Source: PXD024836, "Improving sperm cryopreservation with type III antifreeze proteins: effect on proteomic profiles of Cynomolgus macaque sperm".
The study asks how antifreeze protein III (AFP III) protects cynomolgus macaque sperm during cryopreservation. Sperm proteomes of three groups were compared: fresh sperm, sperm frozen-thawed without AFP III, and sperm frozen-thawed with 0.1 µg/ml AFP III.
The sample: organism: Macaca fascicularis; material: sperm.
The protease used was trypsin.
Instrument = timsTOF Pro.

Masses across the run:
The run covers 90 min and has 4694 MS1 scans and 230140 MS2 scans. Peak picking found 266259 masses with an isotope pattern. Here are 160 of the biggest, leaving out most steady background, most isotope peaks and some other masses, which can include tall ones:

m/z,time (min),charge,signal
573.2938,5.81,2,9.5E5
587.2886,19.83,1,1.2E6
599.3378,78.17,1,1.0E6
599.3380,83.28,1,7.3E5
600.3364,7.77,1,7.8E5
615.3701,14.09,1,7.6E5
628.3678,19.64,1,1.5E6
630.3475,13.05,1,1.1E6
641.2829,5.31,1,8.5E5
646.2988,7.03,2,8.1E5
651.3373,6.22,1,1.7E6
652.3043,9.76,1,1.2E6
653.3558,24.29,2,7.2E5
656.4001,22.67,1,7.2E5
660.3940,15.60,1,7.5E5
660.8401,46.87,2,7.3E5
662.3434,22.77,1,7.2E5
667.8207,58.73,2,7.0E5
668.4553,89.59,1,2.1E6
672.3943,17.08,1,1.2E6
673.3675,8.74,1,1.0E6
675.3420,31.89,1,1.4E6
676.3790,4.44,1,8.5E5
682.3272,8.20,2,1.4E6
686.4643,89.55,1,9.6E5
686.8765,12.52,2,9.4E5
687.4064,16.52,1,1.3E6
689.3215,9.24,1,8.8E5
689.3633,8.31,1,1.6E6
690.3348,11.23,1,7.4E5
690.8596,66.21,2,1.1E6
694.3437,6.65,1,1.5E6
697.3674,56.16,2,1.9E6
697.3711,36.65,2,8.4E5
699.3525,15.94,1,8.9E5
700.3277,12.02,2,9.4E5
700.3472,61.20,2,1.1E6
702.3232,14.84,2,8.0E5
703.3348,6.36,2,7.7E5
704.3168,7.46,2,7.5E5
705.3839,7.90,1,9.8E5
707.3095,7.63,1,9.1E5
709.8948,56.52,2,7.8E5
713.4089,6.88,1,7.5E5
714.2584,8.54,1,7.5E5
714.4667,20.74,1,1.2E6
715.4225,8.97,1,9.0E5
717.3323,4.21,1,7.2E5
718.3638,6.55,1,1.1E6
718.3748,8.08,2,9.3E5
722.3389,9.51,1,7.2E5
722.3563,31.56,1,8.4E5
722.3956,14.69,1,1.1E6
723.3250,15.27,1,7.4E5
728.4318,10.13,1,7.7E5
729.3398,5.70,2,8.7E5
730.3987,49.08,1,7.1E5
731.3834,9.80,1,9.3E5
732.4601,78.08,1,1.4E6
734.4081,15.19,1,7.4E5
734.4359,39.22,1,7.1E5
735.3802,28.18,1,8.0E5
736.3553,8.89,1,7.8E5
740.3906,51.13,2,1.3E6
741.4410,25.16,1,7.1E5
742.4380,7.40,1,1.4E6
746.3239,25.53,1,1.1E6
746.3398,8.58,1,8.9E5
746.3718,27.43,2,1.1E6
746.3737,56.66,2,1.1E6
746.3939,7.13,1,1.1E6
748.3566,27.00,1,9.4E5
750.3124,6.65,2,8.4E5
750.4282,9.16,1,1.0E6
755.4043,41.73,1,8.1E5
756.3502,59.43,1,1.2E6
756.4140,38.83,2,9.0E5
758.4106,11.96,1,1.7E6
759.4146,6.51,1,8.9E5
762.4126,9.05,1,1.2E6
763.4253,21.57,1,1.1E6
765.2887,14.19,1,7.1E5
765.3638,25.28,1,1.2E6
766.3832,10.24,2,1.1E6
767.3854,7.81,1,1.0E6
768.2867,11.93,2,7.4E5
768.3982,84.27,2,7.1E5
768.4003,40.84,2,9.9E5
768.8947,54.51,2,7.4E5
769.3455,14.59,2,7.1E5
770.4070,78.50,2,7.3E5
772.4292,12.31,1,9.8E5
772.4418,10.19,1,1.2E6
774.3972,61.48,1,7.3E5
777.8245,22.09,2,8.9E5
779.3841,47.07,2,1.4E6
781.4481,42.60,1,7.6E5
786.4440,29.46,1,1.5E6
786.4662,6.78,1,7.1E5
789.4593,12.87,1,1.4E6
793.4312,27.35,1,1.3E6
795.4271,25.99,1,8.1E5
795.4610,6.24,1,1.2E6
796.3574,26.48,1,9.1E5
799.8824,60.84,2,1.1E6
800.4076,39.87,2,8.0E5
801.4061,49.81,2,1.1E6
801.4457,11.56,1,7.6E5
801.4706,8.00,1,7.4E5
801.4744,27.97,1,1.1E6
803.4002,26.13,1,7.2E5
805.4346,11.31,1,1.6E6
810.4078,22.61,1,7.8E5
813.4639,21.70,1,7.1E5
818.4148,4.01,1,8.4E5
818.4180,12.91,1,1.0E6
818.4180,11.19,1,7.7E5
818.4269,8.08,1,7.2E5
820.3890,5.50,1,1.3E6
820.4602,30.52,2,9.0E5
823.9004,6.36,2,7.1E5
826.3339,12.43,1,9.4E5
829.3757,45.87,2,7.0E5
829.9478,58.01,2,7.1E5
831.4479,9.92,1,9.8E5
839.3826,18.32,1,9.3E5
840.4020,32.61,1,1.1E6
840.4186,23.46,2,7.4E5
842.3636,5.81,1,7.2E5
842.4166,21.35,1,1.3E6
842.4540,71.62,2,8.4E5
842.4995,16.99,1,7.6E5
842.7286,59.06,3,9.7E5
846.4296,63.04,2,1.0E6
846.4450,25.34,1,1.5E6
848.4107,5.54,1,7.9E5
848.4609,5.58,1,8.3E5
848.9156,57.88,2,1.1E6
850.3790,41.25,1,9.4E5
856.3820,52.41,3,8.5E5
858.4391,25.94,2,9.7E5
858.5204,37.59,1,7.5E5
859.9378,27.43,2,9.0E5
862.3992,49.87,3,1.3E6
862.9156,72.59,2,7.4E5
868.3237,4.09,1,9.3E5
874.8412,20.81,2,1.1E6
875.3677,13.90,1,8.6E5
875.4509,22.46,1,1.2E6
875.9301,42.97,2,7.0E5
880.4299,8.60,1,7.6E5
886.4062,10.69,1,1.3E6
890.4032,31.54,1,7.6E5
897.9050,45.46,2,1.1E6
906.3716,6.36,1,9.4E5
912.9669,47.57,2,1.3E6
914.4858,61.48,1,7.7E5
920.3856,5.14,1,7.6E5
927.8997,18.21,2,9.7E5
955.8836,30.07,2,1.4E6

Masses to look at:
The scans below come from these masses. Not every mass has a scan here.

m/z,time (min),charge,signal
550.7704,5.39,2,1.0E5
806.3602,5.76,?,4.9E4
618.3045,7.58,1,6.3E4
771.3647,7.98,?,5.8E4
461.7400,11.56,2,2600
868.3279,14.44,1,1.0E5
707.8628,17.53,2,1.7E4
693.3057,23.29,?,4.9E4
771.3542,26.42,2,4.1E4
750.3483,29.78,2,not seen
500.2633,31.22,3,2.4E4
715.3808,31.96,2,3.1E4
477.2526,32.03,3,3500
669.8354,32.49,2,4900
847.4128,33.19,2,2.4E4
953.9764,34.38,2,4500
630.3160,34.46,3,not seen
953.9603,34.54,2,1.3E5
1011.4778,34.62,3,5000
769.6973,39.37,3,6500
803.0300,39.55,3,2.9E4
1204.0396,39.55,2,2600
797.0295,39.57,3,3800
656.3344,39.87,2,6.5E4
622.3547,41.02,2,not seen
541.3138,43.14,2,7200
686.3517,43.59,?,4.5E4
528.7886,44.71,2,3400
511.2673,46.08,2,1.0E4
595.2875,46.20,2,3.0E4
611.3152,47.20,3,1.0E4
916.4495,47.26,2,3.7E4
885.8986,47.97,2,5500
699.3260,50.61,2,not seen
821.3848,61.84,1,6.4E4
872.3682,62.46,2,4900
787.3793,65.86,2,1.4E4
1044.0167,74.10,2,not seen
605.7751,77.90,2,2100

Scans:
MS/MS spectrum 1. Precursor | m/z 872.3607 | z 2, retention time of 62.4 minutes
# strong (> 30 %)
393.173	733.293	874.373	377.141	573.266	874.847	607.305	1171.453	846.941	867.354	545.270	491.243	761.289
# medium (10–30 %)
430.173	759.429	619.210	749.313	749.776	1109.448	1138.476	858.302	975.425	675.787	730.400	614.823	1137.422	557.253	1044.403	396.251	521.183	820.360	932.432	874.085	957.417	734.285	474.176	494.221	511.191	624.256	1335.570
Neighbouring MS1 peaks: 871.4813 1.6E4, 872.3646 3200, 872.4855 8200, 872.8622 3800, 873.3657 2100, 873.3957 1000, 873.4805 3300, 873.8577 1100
Candidate: DFNPVC[+57.0215]GTDMITYPN
ID confidence: 90%
Alternatives: none close
Fragment annotation: 377.14 = b3, 393.17 = y3, 494.22 = y4, 545.27 = a5, 573.27 = b5, 607.31 = y5, 733.29 = b6, 1137.42 = b10, 1171.45 = y10

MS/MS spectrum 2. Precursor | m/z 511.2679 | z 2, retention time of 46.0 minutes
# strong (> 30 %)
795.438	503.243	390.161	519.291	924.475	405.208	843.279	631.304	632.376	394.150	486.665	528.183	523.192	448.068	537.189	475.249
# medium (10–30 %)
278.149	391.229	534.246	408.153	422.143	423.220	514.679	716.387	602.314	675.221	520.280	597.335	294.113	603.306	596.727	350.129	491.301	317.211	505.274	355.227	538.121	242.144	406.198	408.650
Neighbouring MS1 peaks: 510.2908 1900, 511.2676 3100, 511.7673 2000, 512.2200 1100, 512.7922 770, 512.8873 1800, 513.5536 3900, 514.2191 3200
Candidate: PEYLQLMK
ID confidence: 99%
Alternatives: none close
Fragment annotation: 278.15 = y2, 390.16 = b3, 391.23 = y3, 405.21 = int. YLQ, 475.25 = a4, 503.24 = b4, 519.29 = y4, 534.25 = int. EYLQ, 603.31 = a5, 631.30 = b5, 632.38 = y5, 795.44 = y6, 924.48 = y7

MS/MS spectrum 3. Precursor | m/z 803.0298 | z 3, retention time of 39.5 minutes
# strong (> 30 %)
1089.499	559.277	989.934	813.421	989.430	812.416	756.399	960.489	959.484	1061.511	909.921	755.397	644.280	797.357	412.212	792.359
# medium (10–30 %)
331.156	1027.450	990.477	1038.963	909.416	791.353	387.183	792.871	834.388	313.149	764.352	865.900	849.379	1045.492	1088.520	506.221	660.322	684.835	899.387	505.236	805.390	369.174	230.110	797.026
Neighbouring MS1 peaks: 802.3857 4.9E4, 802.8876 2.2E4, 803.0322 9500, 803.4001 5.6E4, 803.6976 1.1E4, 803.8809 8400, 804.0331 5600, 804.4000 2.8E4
Candidate: TQTVC[+57.0215]SFTDGALVQHQEWDGK
ID confidence: 90%
Alternatives: none close
Fragment annotation: 230.11 = b2, 313.15 = b3-18, 331.16 = b3, 412.21 = b4-18, 505.24 = y4, 792.36 = y14^2+, 797.03 = parent-18^3+, 797.36 = parent-17^3+, 865.90 = y15^2+, 899.39 = y7, 909.42 = y16^2+, 909.92 = y16^2+ M+1, 989.43 = y17^2+, 989.93 = y17^2+ M+1, 1027.45 = y8, 1038.96 = y18^2+, 1089.50 = y19^2+

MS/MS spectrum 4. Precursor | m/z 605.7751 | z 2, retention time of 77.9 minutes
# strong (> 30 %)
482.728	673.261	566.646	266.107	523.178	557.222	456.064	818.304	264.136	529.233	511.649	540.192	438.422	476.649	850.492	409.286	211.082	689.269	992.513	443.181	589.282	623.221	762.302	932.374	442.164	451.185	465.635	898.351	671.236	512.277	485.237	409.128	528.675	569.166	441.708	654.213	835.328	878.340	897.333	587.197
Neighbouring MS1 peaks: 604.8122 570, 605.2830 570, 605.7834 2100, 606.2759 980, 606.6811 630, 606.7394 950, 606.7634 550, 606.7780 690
Candidate: NVNDNMFLPF
ID confidence: 45%
Alternatives: something unlisted 55%
Fragment annotation: 443.18 = b4, 529.23 = a5, 557.22 = b5, 671.24 = b6-17, 818.30 = b7-17, 835.33 = b7

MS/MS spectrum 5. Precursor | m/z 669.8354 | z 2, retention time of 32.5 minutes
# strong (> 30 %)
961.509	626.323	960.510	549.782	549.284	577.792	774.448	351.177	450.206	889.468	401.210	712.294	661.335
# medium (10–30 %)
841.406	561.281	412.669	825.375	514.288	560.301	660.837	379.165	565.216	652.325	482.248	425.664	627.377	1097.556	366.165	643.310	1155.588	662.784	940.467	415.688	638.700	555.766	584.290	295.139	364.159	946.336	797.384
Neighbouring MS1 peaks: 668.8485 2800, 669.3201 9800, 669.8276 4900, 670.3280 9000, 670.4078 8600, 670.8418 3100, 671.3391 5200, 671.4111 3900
Candidate: SPGHADFILPER
ID confidence: 99%
Alternatives: none close
Fragment annotation: 379.17 = b4, 401.21 = y3, 450.21 = b5, 514.29 = y4, 549.28 = y9^2+, 549.78 = y9^2+ M+1, 577.79 = y10^2+, 626.32 = y11^2+, 627.38 = y5, 660.84 = parent-18^2+, 661.34 = parent-17^2+, 712.29 = b7, 774.45 = y6, 797.38 = a8, 825.38 = b8, 889.47 = y7, 960.51 = y8, 961.51 = y8 M+1, 1097.56 = y9

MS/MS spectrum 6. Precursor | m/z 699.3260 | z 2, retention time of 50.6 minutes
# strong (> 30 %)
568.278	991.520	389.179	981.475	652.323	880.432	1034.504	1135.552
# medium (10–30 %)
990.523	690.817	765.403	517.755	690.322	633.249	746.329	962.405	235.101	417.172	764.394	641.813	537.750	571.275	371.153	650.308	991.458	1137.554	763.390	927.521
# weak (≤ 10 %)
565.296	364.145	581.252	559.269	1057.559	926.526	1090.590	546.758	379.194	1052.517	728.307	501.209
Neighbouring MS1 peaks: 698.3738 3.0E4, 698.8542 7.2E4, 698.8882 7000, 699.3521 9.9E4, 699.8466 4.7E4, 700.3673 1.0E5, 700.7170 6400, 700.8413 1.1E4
Candidate: DFT[-18.0106]ATDLSEFAAK
ID confidence: 55%
Alternatives: DFTAT[-18.0106]DLSEFAAK 10%; something unlisted 35%
Fragment annotation for the leading candidate: 235.10 = a2, 364.15 = int. SEF, 371.15 = int. T[-18.0106]ATD, 389.18 = a4, 417.17 = b4, 517.76 = y10-18^2+, 559.27 = y11-18^2+, 565.30 = y5, 568.28 = y11^2+, 633.25 = b6, 641.81 = y12^2+, 652.32 = y6, 690.32 = parent-18^2+, 690.82 = parent-17^2+, 746.33 = b7, 765.40 = y7, 880.43 = y8, 962.41 = b9, 981.48 = y9, 1034.50 = y10-18, 1052.52 = y10, 1135.55 = y11

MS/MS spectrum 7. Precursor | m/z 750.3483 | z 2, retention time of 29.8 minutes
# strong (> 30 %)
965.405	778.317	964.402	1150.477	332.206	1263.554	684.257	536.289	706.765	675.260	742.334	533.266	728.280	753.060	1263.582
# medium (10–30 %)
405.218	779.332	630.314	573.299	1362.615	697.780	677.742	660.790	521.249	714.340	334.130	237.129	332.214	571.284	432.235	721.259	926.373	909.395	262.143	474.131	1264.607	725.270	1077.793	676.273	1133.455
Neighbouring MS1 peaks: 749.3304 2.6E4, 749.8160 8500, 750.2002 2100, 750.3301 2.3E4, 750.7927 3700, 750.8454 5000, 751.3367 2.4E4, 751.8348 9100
Candidate: HVLWWNESADSR
ID confidence: 90%
Alternatives: none close
Fragment annotation: 237.13 = b2, 262.14 = y2, 332.21 = b3-18, 536.29 = b4, 778.32 = y7, 964.40 = y8, 965.41 = y8 M+1, 1133.46 = y9-17, 1150.48 = y9, 1263.58 = y10, 1362.62 = y11

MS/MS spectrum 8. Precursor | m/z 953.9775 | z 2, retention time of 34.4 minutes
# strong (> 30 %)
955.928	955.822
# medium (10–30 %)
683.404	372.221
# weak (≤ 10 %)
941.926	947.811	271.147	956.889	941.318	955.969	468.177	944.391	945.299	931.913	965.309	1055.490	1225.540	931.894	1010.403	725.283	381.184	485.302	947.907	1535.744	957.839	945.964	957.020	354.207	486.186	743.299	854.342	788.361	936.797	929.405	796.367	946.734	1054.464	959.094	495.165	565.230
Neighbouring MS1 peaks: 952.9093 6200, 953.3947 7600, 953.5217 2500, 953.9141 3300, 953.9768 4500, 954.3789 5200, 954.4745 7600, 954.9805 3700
Candidate: RNPEPWETVDPTIPQK
ID confidence: 90%
Alternatives: none close
Fragment annotation: 271.15 = b2, 372.22 = y3, 485.30 = y4, 683.40 = y6, 1535.74 = b13

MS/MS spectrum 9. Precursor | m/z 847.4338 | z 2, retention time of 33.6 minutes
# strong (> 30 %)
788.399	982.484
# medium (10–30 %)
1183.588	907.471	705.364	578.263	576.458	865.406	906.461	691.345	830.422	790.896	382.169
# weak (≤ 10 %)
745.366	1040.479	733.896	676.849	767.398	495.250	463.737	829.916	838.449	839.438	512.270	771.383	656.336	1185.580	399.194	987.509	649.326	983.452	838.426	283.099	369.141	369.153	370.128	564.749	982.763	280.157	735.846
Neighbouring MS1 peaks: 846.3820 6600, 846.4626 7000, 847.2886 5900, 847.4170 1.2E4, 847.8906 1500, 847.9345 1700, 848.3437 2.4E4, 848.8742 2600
Candidate: INGGAVSLGHPIGMSGAR
ID confidence: 90%
Alternatives: none close
Fragment annotation: 495.25 = b6-17, 512.27 = b6, 578.26 = y6, 676.85 = y14^2+, 691.35 = y7, 705.36 = y15^2+, 771.38 = y8-17, 788.40 = y8, 790.90 = y17^2+, 838.43 = parent-18^2+, 906.46 = b10, 982.48 = y10

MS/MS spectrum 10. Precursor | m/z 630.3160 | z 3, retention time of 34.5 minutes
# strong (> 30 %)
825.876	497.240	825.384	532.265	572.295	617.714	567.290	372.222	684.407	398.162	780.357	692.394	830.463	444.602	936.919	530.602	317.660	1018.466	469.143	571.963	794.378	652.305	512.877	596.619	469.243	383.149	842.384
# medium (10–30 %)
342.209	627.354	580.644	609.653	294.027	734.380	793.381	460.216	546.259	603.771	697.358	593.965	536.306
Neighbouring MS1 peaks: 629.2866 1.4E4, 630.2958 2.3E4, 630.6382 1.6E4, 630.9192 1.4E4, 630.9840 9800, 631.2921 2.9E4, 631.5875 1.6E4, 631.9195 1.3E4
Candidate: none found

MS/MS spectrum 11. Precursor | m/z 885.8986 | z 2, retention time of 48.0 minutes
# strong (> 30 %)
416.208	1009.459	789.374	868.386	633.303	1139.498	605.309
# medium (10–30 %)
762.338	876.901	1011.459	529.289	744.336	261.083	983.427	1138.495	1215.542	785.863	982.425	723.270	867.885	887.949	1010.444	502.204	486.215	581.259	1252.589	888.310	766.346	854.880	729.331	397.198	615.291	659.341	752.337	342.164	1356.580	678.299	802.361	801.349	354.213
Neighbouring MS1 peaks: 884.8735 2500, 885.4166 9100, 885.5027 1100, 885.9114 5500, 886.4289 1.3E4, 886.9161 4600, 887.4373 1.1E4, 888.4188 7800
Candidate: TTTTDIEGYMELPDGK
ID confidence: 90%
Alternatives: none close
Fragment annotation: 416.21 = y4, 502.20 = b5-18, 529.29 = y5, 605.31 = a6, 615.29 = b6-18, 633.30 = b6, 744.34 = b7-18, 762.34 = b7, 789.37 = y7, 801.35 = b8-18, 876.90 = parent-18^2+, 982.43 = b9, 983.43 = b9 M+1, 1009.46 = y9, 1138.50 = y10

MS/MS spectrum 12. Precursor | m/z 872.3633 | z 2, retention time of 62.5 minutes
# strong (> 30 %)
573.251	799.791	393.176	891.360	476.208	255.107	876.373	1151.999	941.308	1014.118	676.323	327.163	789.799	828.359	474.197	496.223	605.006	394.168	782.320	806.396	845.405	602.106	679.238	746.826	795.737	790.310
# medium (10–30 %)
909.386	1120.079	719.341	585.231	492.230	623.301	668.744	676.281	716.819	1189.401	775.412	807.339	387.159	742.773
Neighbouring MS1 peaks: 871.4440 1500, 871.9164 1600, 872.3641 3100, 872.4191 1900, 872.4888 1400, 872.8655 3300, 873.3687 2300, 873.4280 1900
Candidate: DFNPVC[+57.0215]GTDMITYPN
ID confidence: 55%
Alternatives: something unlisted 45%
Fragment annotation: 393.18 = y3, 474.20 = b4, 476.21 = y4-18, 790.31 = b7, 891.36 = b8

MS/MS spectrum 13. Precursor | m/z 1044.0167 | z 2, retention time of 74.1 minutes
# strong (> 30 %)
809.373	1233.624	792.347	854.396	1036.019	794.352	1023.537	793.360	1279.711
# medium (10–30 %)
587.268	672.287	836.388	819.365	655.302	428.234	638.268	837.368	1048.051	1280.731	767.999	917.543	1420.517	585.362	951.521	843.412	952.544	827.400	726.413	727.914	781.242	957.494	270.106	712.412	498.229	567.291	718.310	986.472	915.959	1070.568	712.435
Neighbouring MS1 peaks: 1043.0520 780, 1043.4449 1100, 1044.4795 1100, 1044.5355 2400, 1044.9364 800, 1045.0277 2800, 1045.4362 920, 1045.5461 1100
Candidate: no peptide assigned

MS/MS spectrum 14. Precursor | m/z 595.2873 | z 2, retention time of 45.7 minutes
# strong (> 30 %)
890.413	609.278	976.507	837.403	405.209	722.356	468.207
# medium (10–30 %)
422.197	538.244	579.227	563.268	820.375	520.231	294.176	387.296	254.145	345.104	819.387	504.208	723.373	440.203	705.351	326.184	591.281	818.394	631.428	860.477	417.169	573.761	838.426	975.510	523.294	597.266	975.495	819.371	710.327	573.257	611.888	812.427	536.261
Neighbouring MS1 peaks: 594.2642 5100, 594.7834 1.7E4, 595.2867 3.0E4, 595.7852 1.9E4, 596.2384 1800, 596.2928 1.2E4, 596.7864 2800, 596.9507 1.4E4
Candidate: ADIAN[-17.0265]LADEFK
ID confidence: 75%
Alternatives: something unlisted 25%
Fragment annotation: 294.18 = y2, 405.21 = y3-18, 468.21 = b5, 520.23 = y4-18, 538.24 = y4, 563.27 = b6-18, 591.28 = y5-18, 609.28 = y5, 705.35 = y6-17, 722.36 = y6, 819.39 = y7, 890.41 = y8

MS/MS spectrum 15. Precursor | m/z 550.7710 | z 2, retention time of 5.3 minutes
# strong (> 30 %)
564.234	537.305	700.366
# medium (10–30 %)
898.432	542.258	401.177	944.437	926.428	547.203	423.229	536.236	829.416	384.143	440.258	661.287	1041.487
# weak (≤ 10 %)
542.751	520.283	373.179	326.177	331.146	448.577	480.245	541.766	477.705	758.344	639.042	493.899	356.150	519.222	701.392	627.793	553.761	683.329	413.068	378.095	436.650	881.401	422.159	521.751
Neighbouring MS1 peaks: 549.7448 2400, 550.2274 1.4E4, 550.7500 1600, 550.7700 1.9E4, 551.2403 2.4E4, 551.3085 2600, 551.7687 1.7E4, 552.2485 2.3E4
Candidate: RDEYPPPAR
ID confidence: 99%
Alternatives: none close
Fragment annotation: 326.18 = y3-17, 331.15 = b5^2+, 373.18 = a3, 384.14 = b3-17, 401.18 = b3, 423.23 = y4-17, 440.26 = y4, 520.28 = y5-17, 537.31 = y5, 541.77 = parent-18^2+, 542.26 = parent-17^2+, 547.20 = b4-17, 564.23 = b4, 661.29 = b5, 700.37 = y6, 758.34 = b6, 829.42 = y7, 898.43 = a8, 926.43 = b8, 944.44 = y8

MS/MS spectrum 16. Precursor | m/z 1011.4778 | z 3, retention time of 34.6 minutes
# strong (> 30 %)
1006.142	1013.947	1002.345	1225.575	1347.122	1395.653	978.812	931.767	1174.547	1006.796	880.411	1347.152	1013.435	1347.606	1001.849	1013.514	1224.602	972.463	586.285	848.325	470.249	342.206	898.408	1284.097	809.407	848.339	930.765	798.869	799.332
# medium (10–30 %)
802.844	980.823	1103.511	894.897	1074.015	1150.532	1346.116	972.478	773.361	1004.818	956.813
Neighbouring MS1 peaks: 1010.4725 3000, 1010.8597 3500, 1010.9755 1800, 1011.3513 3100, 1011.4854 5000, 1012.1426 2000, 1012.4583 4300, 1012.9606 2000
Candidate: IEVQDTSGGTTALRPSASTQALS[+79.9663]SSVSSSK
ID confidence: 25%
Alternatives: IEVQDTSGGTTALRPSASTQALSS[+79.9663]SVSSSK 10%; IEVQDTSGGTTALRPSASTQALSSS[+79.9663]VSSSK 10%; something unlisted 55%
Fragment annotation for the leading candidate: 342.21 = b3, 773.36 = b7, 848.34 = y8, 880.41 = y17^2+, 972.48 = y19^2+, 978.81 = parent-98^3+, 1224.60 = y25^2+, 1346.12 = y27^2+, 1395.65 = y28^2+

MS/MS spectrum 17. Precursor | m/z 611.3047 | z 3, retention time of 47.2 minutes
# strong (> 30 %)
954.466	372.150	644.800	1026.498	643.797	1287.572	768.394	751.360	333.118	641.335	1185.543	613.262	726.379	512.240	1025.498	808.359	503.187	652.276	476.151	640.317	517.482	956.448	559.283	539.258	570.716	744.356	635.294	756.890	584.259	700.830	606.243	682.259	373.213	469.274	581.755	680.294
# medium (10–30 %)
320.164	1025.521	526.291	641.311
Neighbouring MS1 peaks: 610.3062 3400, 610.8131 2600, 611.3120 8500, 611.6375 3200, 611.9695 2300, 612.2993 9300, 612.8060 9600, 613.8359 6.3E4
Candidate: GYVLITC[+57.0215]AWQNEIHK
ID confidence: 99%
Alternatives: none close
Fragment annotation: 320.16 = b3, 372.15 = int. QNE, 526.29 = y4, 635.29 = y10-17^2+, 643.80 = y10^2+, 751.36 = y6-17, 756.89 = y12^2+, 768.39 = y6, 954.47 = y7, 1025.52 = y8, 1185.54 = y9

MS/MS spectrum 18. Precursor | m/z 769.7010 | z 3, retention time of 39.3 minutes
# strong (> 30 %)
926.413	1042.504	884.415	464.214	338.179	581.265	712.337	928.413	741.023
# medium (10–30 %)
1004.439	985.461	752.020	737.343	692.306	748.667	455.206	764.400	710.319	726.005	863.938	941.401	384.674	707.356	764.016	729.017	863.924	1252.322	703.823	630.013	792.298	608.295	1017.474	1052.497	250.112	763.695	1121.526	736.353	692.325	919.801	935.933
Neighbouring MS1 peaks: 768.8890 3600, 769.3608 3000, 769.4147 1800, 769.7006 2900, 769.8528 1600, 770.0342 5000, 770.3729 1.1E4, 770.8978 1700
Candidate: SHLNEGVFPWTLPHC[+57.0215]QQTR
ID confidence: 90%
Alternatives: none close
Fragment annotation: 338.18 = b3, 455.21 = y7-17^2+, 581.27 = b5, 692.31 = y5, 703.82 = y11-17^2+, 712.34 = y11^2+, 737.34 = b7, 763.70 = parent-18^3+, 764.02 = parent-17^3+, 863.92 = y14^2+, 884.42 = b8, 926.41 = y7, 985.46 = y16^2+

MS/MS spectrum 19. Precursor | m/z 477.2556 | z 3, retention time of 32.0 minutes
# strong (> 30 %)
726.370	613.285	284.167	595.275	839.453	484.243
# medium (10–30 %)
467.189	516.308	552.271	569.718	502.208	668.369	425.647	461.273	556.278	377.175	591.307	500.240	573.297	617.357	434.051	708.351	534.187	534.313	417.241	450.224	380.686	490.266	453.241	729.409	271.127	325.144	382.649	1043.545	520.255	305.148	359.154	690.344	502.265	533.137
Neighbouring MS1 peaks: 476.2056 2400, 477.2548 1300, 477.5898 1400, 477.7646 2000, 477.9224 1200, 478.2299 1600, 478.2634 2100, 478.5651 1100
Candidate: ITTAGFIIEAEHK
ID confidence: 99%
Alternatives: none close
Fragment annotation: 284.17 = y2, 377.18 = int. TAGF, 484.24 = y4, 573.30 = b6-18, 591.31 = b6, 595.28 = y5-18, 613.29 = y5, 708.35 = y6-18, 726.37 = y6, 839.45 = y7, 1043.55 = y9

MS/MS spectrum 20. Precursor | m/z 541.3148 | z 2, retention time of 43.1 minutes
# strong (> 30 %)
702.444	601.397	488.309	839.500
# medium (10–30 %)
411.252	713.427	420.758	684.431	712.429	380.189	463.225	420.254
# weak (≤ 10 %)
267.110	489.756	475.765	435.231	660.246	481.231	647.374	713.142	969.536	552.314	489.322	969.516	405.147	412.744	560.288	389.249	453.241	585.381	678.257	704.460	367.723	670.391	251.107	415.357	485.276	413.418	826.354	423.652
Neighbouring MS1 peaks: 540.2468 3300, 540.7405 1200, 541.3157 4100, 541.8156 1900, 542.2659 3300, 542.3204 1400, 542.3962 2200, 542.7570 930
Candidate: LEHTIVTLR
ID confidence: 99%
Alternatives: none close
Fragment annotation: 380.19 = b3, 389.25 = y3, 411.25 = y7-18^2+, 420.25 = y7^2+, 453.24 = a4, 463.23 = b4-18, 475.77 = y8-18^2+, 481.23 = b4, 488.31 = y4, 601.40 = y5, 684.43 = y6-18, 702.44 = y6, 839.50 = y7

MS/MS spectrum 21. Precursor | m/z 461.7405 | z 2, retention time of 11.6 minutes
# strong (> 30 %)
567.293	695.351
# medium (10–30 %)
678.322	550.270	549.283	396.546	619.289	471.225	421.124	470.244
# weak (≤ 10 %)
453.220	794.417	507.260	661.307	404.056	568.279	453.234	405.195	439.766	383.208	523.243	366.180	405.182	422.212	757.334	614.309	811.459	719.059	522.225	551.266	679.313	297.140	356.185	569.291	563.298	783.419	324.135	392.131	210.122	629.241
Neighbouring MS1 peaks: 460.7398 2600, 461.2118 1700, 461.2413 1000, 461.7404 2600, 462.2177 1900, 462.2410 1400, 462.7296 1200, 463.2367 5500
Candidate: QVQPSHAR
ID confidence: 99%
Alternatives: none close
Fragment annotation: 210.12 = b2-18, 356.19 = b3, 366.18 = y3-17, 383.21 = y3, 453.22 = y4-17, 470.24 = y4, 523.24 = b5-17, 549.28 = y5-18, 550.27 = y5-17, 567.29 = y5, 678.32 = y6-17, 695.35 = y6, 794.42 = y7

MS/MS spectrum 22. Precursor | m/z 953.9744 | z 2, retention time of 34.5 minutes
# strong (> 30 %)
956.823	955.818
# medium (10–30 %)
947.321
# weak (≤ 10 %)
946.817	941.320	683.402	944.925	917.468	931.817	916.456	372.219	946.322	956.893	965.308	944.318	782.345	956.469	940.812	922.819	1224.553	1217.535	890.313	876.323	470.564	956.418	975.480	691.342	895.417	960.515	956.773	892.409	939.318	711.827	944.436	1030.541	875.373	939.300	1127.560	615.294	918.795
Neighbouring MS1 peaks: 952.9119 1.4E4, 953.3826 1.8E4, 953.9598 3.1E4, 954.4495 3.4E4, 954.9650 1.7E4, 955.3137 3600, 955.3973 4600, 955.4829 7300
Candidate: RNPEPWETVDPTIPQK
ID confidence: 60%
Alternatives: something unlisted 40%
Fragment annotation: 372.22 = y3, 683.40 = y6, 711.83 = b12^2+, 892.41 = b7-17, 1224.55 = b10

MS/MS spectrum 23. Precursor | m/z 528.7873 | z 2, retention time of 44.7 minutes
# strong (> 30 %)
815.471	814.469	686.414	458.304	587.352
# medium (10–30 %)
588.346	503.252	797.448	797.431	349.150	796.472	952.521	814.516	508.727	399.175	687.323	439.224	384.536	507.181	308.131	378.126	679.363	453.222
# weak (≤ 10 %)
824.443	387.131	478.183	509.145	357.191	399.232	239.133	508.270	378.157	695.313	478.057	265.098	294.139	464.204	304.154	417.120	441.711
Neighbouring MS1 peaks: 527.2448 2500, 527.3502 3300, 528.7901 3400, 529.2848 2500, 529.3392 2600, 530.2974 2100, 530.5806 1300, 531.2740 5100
Candidate: NQQVEILGR
ID confidence: 99%
Alternatives: none close
Fragment annotation: 399.23 = y7-17^2+, 458.30 = y4, 587.35 = y5, 686.41 = y6, 796.47 = y7-18, 797.45 = y7-17, 814.47 = y7

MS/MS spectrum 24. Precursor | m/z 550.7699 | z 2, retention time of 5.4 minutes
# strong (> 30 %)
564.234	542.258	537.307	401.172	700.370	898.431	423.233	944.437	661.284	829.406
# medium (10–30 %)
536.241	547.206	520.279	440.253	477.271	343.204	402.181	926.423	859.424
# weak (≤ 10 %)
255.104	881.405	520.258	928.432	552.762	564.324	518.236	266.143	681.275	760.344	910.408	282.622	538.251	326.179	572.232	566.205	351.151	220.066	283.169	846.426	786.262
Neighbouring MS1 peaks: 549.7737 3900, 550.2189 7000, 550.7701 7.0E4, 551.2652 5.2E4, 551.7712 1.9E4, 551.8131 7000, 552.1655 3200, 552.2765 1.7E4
The same precursor as scan 15 and at about the same time. Recurring here: scan 15's b4, b5, b8, y4, y5, y6, y7 and y8.
Candidate: RDEYPPPAR
ID confidence: 99%
Alternatives: none close
Fragment annotation: 255.10 = b2-17, 282.62 = b4^2+, 326.18 = y3-17, 343.20 = y3, 401.17 = b3, 423.23 = y4-17, 440.25 = y4, 520.28 = y5-17, 536.24 = a4, 537.31 = y5, 542.26 = parent-17^2+, 547.21 = b4-17, 564.23 = b4, 661.28 = b5, 700.37 = y6, 829.41 = y7, 898.43 = a8, 926.42 = b8, 944.44 = y8

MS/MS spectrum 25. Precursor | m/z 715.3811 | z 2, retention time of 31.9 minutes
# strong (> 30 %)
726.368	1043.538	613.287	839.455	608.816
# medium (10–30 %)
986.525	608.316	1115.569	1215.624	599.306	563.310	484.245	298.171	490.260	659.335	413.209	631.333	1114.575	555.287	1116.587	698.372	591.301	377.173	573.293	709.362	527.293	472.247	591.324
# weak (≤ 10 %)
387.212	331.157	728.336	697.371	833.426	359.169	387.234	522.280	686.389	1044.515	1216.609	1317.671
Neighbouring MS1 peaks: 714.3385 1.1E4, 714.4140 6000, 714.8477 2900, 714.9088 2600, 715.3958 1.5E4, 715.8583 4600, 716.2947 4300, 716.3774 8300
The same neutral mass as scan 19, in a different charge state and at about the same time. Recurring here: scan 19's b6, y4, y5, y6, y7 and y9.
Candidate: ITTAGFIIEAEHK
ID confidence: 99%
Alternatives: none close
Fragment annotation: 298.17 = b3-18, 331.16 = int. TTAG, 413.21 = y3, 484.25 = y4, 522.28 = y9^2+, 563.31 = a6, 573.29 = b6-18, 591.30 = b6, 599.31 = y11-18^2+, 608.32 = y11^2+, 608.82 = y11^2+ M+1, 613.29 = y5, 686.39 = b7-18, 726.37 = y6, 839.46 = y7, 986.53 = y8, 1043.54 = y9, 1114.58 = y10, 1215.62 = y11

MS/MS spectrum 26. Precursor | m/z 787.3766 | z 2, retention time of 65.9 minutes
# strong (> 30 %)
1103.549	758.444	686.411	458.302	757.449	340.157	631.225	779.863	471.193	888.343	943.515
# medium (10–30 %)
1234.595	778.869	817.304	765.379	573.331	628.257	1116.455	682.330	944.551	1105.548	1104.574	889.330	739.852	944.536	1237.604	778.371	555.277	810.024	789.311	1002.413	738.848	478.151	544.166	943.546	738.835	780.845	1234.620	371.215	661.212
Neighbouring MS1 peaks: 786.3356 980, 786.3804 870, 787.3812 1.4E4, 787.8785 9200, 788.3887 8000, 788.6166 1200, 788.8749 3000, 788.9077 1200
Candidate: PNQMC[+57.0215]WALDGLLR
ID confidence: 99%
Alternatives: none close
Fragment annotation: 340.16 = b3, 458.30 = y4, 471.19 = b4, 478.15 = int. MC[+57.0215]W, 573.33 = y5, 631.23 = b5, 686.41 = y6, 738.85 = y12^2+, 757.45 = y7, 778.37 = parent-18^2+, 778.87 = parent-17^2+, 789.31 = a6, 817.30 = b6, 888.34 = b7, 943.52 = y8, 1103.55 = y9, 1116.46 = b9, 1234.60 = y10

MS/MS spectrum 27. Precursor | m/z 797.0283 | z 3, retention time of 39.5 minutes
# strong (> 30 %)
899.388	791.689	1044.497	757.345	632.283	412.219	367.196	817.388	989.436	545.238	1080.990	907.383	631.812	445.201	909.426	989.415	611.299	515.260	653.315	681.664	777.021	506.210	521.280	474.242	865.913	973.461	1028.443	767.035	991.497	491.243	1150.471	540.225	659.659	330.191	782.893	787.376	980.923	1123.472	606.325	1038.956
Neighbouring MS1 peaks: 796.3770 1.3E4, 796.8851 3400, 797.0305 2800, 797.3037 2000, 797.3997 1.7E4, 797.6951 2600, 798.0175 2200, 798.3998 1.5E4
Candidate: T[-18.0106]QTVC[+57.0215]SFTDGALVQHQEWDGK
ID confidence: 20%
Alternatives: TQT[-18.0106]VC[+57.0215]SFTDGALVQHQEWDGK 20%; something unlisted 60%
Fragment annotation for the leading candidate: 412.22 = b4, 611.30 = y10-18^2+, 865.91 = y15^2+, 899.39 = y7, 907.38 = b8, 909.43 = y16^2+, 980.92 = y17-17^2+, 989.44 = y17^2+, 1038.96 = y18^2+, 1080.99 = y19-17^2+, 1150.47 = b11

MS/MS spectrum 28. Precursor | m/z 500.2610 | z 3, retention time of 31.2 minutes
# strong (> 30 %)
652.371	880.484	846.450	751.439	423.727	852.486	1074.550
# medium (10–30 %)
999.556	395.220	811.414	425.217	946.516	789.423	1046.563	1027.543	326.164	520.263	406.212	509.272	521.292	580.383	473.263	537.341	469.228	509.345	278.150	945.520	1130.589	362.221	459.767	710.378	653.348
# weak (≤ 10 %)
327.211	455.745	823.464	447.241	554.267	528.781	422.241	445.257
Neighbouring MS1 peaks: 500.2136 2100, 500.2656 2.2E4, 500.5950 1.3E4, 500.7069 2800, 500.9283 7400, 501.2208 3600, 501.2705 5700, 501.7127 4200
Candidate: GHGLRPLDVEFMK
ID confidence: 80%
Alternatives: something unlisted 20%
Fragment annotation: 278.15 = y2, 327.21 = int. GLR, 423.73 = b8^2+, 425.22 = y3, 473.26 = b9^2+, 521.29 = b5, 528.78 = b10-18^2+, 554.27 = y4, 846.45 = b8, 945.52 = b9, 1046.56 = a10, 1074.55 = b10

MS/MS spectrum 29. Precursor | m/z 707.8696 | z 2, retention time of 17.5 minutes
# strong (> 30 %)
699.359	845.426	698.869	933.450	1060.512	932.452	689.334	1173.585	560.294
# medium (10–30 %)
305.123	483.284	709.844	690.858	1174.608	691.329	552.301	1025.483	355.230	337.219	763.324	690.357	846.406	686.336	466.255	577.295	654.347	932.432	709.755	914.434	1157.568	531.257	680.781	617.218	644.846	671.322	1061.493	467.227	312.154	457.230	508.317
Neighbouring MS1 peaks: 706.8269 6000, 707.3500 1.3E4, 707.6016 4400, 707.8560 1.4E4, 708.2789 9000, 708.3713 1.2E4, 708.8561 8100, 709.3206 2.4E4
Candidate: QILQSGVEC[+57.0215]RPK
ID confidence: 99%
Alternatives: none close
Fragment annotation: 337.22 = b3-18, 355.23 = b3, 466.26 = b4-17, 483.28 = b4, 552.30 = b5-18, 560.29 = y4, 577.30 = b10-18^2+, 671.32 = y5-18, 689.33 = y5, 698.87 = parent-18^2+, 699.36 = parent-17^2+, 845.43 = y7, 914.43 = y8-18, 932.45 = y8, 1060.51 = y9, 1173.59 = y10

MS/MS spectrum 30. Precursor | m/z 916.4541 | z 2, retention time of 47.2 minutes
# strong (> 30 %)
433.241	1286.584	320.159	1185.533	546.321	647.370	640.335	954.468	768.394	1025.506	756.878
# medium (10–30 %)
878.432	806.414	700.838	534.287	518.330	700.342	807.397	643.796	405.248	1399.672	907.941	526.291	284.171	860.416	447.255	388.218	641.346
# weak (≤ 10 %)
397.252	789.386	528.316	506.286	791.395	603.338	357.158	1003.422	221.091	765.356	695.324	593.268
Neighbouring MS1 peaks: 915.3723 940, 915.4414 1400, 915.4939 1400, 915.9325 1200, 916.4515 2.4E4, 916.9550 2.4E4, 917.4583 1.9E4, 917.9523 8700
Same neutral mass as scan 17, in a different charge state and at about the same time. Shared peaks include scan 17's b3, y4, y6, y7, y8, y9, y10^2+ and y12^2+.
Candidate: GYVLITC[+57.0215]AWQNEIHK
ID confidence: 99%
Alternatives: none close
Fragment annotation: 221.09 = b2, 284.17 = y2, 320.16 = b3, 397.25 = y3, 405.25 = a4, 433.24 = b4, 518.33 = a5, 526.29 = y4, 528.32 = b5-18, 546.32 = b5, 593.27 = y9^2+, 640.34 = y5, 643.80 = y10^2+, 647.37 = b6, 700.34 = y11^2+, 700.84 = y11^2+ M+1, 756.88 = y12^2+, 768.39 = y6, 789.39 = b7-18, 806.41 = y13^2+, 807.40 = b7, 860.42 = b8-18, 878.43 = b8, 907.94 = parent-17^2+, 954.47 = y7, 1025.51 = y8, 1185.53 = y9, 1286.58 = y10, 1399.67 = y11

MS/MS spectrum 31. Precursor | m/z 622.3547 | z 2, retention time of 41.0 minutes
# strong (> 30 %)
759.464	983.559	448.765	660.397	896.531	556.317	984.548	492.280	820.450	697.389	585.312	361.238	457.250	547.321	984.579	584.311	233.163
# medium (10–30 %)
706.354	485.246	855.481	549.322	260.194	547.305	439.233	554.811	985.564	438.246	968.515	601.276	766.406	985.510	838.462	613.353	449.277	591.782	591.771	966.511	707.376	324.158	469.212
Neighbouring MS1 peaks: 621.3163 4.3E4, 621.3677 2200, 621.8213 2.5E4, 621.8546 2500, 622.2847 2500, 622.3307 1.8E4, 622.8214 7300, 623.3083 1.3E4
Candidate: FISHVIWTLK
ID confidence: 99%
Alternatives: none close
Fragment annotation: 233.16 = a2, 260.19 = y2, 361.24 = y3, 448.77 = y7^2+, 457.25 = a4, 485.25 = b4, 492.28 = y8^2+, 547.32 = y4, 556.32 = a5, 584.31 = b5, 613.35 = parent-18^2+, 660.40 = y5, 697.39 = b6, 759.46 = y6, 896.53 = y7, 966.51 = b8-18, 983.56 = y8

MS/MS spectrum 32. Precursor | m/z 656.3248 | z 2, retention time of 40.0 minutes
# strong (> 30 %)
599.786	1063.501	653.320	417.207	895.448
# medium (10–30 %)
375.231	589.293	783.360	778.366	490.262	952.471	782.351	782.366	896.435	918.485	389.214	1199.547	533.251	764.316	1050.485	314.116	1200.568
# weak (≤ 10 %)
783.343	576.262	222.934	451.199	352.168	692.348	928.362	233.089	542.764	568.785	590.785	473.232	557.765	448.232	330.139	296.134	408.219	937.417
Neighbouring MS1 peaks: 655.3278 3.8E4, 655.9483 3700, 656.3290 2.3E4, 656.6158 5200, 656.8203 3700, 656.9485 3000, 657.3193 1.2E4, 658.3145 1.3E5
Candidate: LYT[-18.0106]GLEYDLSR
ID confidence: 85%
Alternatives: something unlisted 15%
Fragment annotation: 375.23 = y3, 389.21 = a4, 417.21 = b4, 448.23 = y7^2+, 473.23 = y4-17, 490.26 = y4, 590.79 = y10-18^2+, 599.79 = y10^2+, 653.32 = y5, 782.37 = y6, 895.45 = y7, 937.42 = b8, 952.47 = y8

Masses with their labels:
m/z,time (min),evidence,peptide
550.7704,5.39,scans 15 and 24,RDEYPPPAR
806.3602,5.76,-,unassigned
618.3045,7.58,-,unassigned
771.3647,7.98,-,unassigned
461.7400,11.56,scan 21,QVQPSHAR
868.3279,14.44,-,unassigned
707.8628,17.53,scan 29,QILQSGVEC[+57.0215]RPK
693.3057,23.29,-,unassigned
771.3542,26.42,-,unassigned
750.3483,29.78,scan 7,HVLWWNESADSR
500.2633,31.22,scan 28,GHGLRPLDVEFMK (uncertain)
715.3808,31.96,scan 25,ITTAGFIIEAEHK
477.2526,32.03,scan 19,ITTAGFIIEAEHK
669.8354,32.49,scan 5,SPGHADFILPER
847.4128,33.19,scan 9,INGGAVSLGHPIGMSGAR
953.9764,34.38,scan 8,RNPEPWETVDPTIPQK
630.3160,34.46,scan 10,unassigned
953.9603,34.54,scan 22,RNPEPWETVDPTIPQK (uncertain)
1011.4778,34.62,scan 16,IEVQDTSGGTTALRPSASTQALS[+79.9663]SSVSSSK (only a guess)
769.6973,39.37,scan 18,SHLNEGVFPWTLPHC[+57.0215]QQTR
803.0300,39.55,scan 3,TQTVC[+57.0215]SFTDGALVQHQEWDGK
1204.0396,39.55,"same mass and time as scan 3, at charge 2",TQTVC[+57.0215]SFTDGALVQHQEWDGK
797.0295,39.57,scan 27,T[-18.0106]QTVC[+57.0215]SFTDGALVQHQEWDGK (only a guess)
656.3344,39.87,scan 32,LYT[-18.0106]GLEYDLSR
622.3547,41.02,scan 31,FISHVIWTLK
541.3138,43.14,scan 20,LEHTIVTLR
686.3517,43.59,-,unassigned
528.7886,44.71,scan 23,NQQVEILGR
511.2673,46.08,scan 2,PEYLQLMK
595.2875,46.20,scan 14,ADIAN[-17.0265]LADEFK (uncertain)
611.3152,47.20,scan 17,GYVLITC[+57.0215]AWQNEIHK
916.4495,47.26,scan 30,GYVLITC[+57.0215]AWQNEIHK
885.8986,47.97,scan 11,TTTTDIEGYMELPDGK
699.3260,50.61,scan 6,DFT[-18.0106]ATDLSEFAAK (uncertain)
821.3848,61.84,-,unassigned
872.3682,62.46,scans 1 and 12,DFNPVC[+57.0215]GTDMITYPN
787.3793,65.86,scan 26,PNQMC[+57.0215]WALDGLLR
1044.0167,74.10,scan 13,unassigned
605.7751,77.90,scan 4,NVNDNMFLPF (only a guess)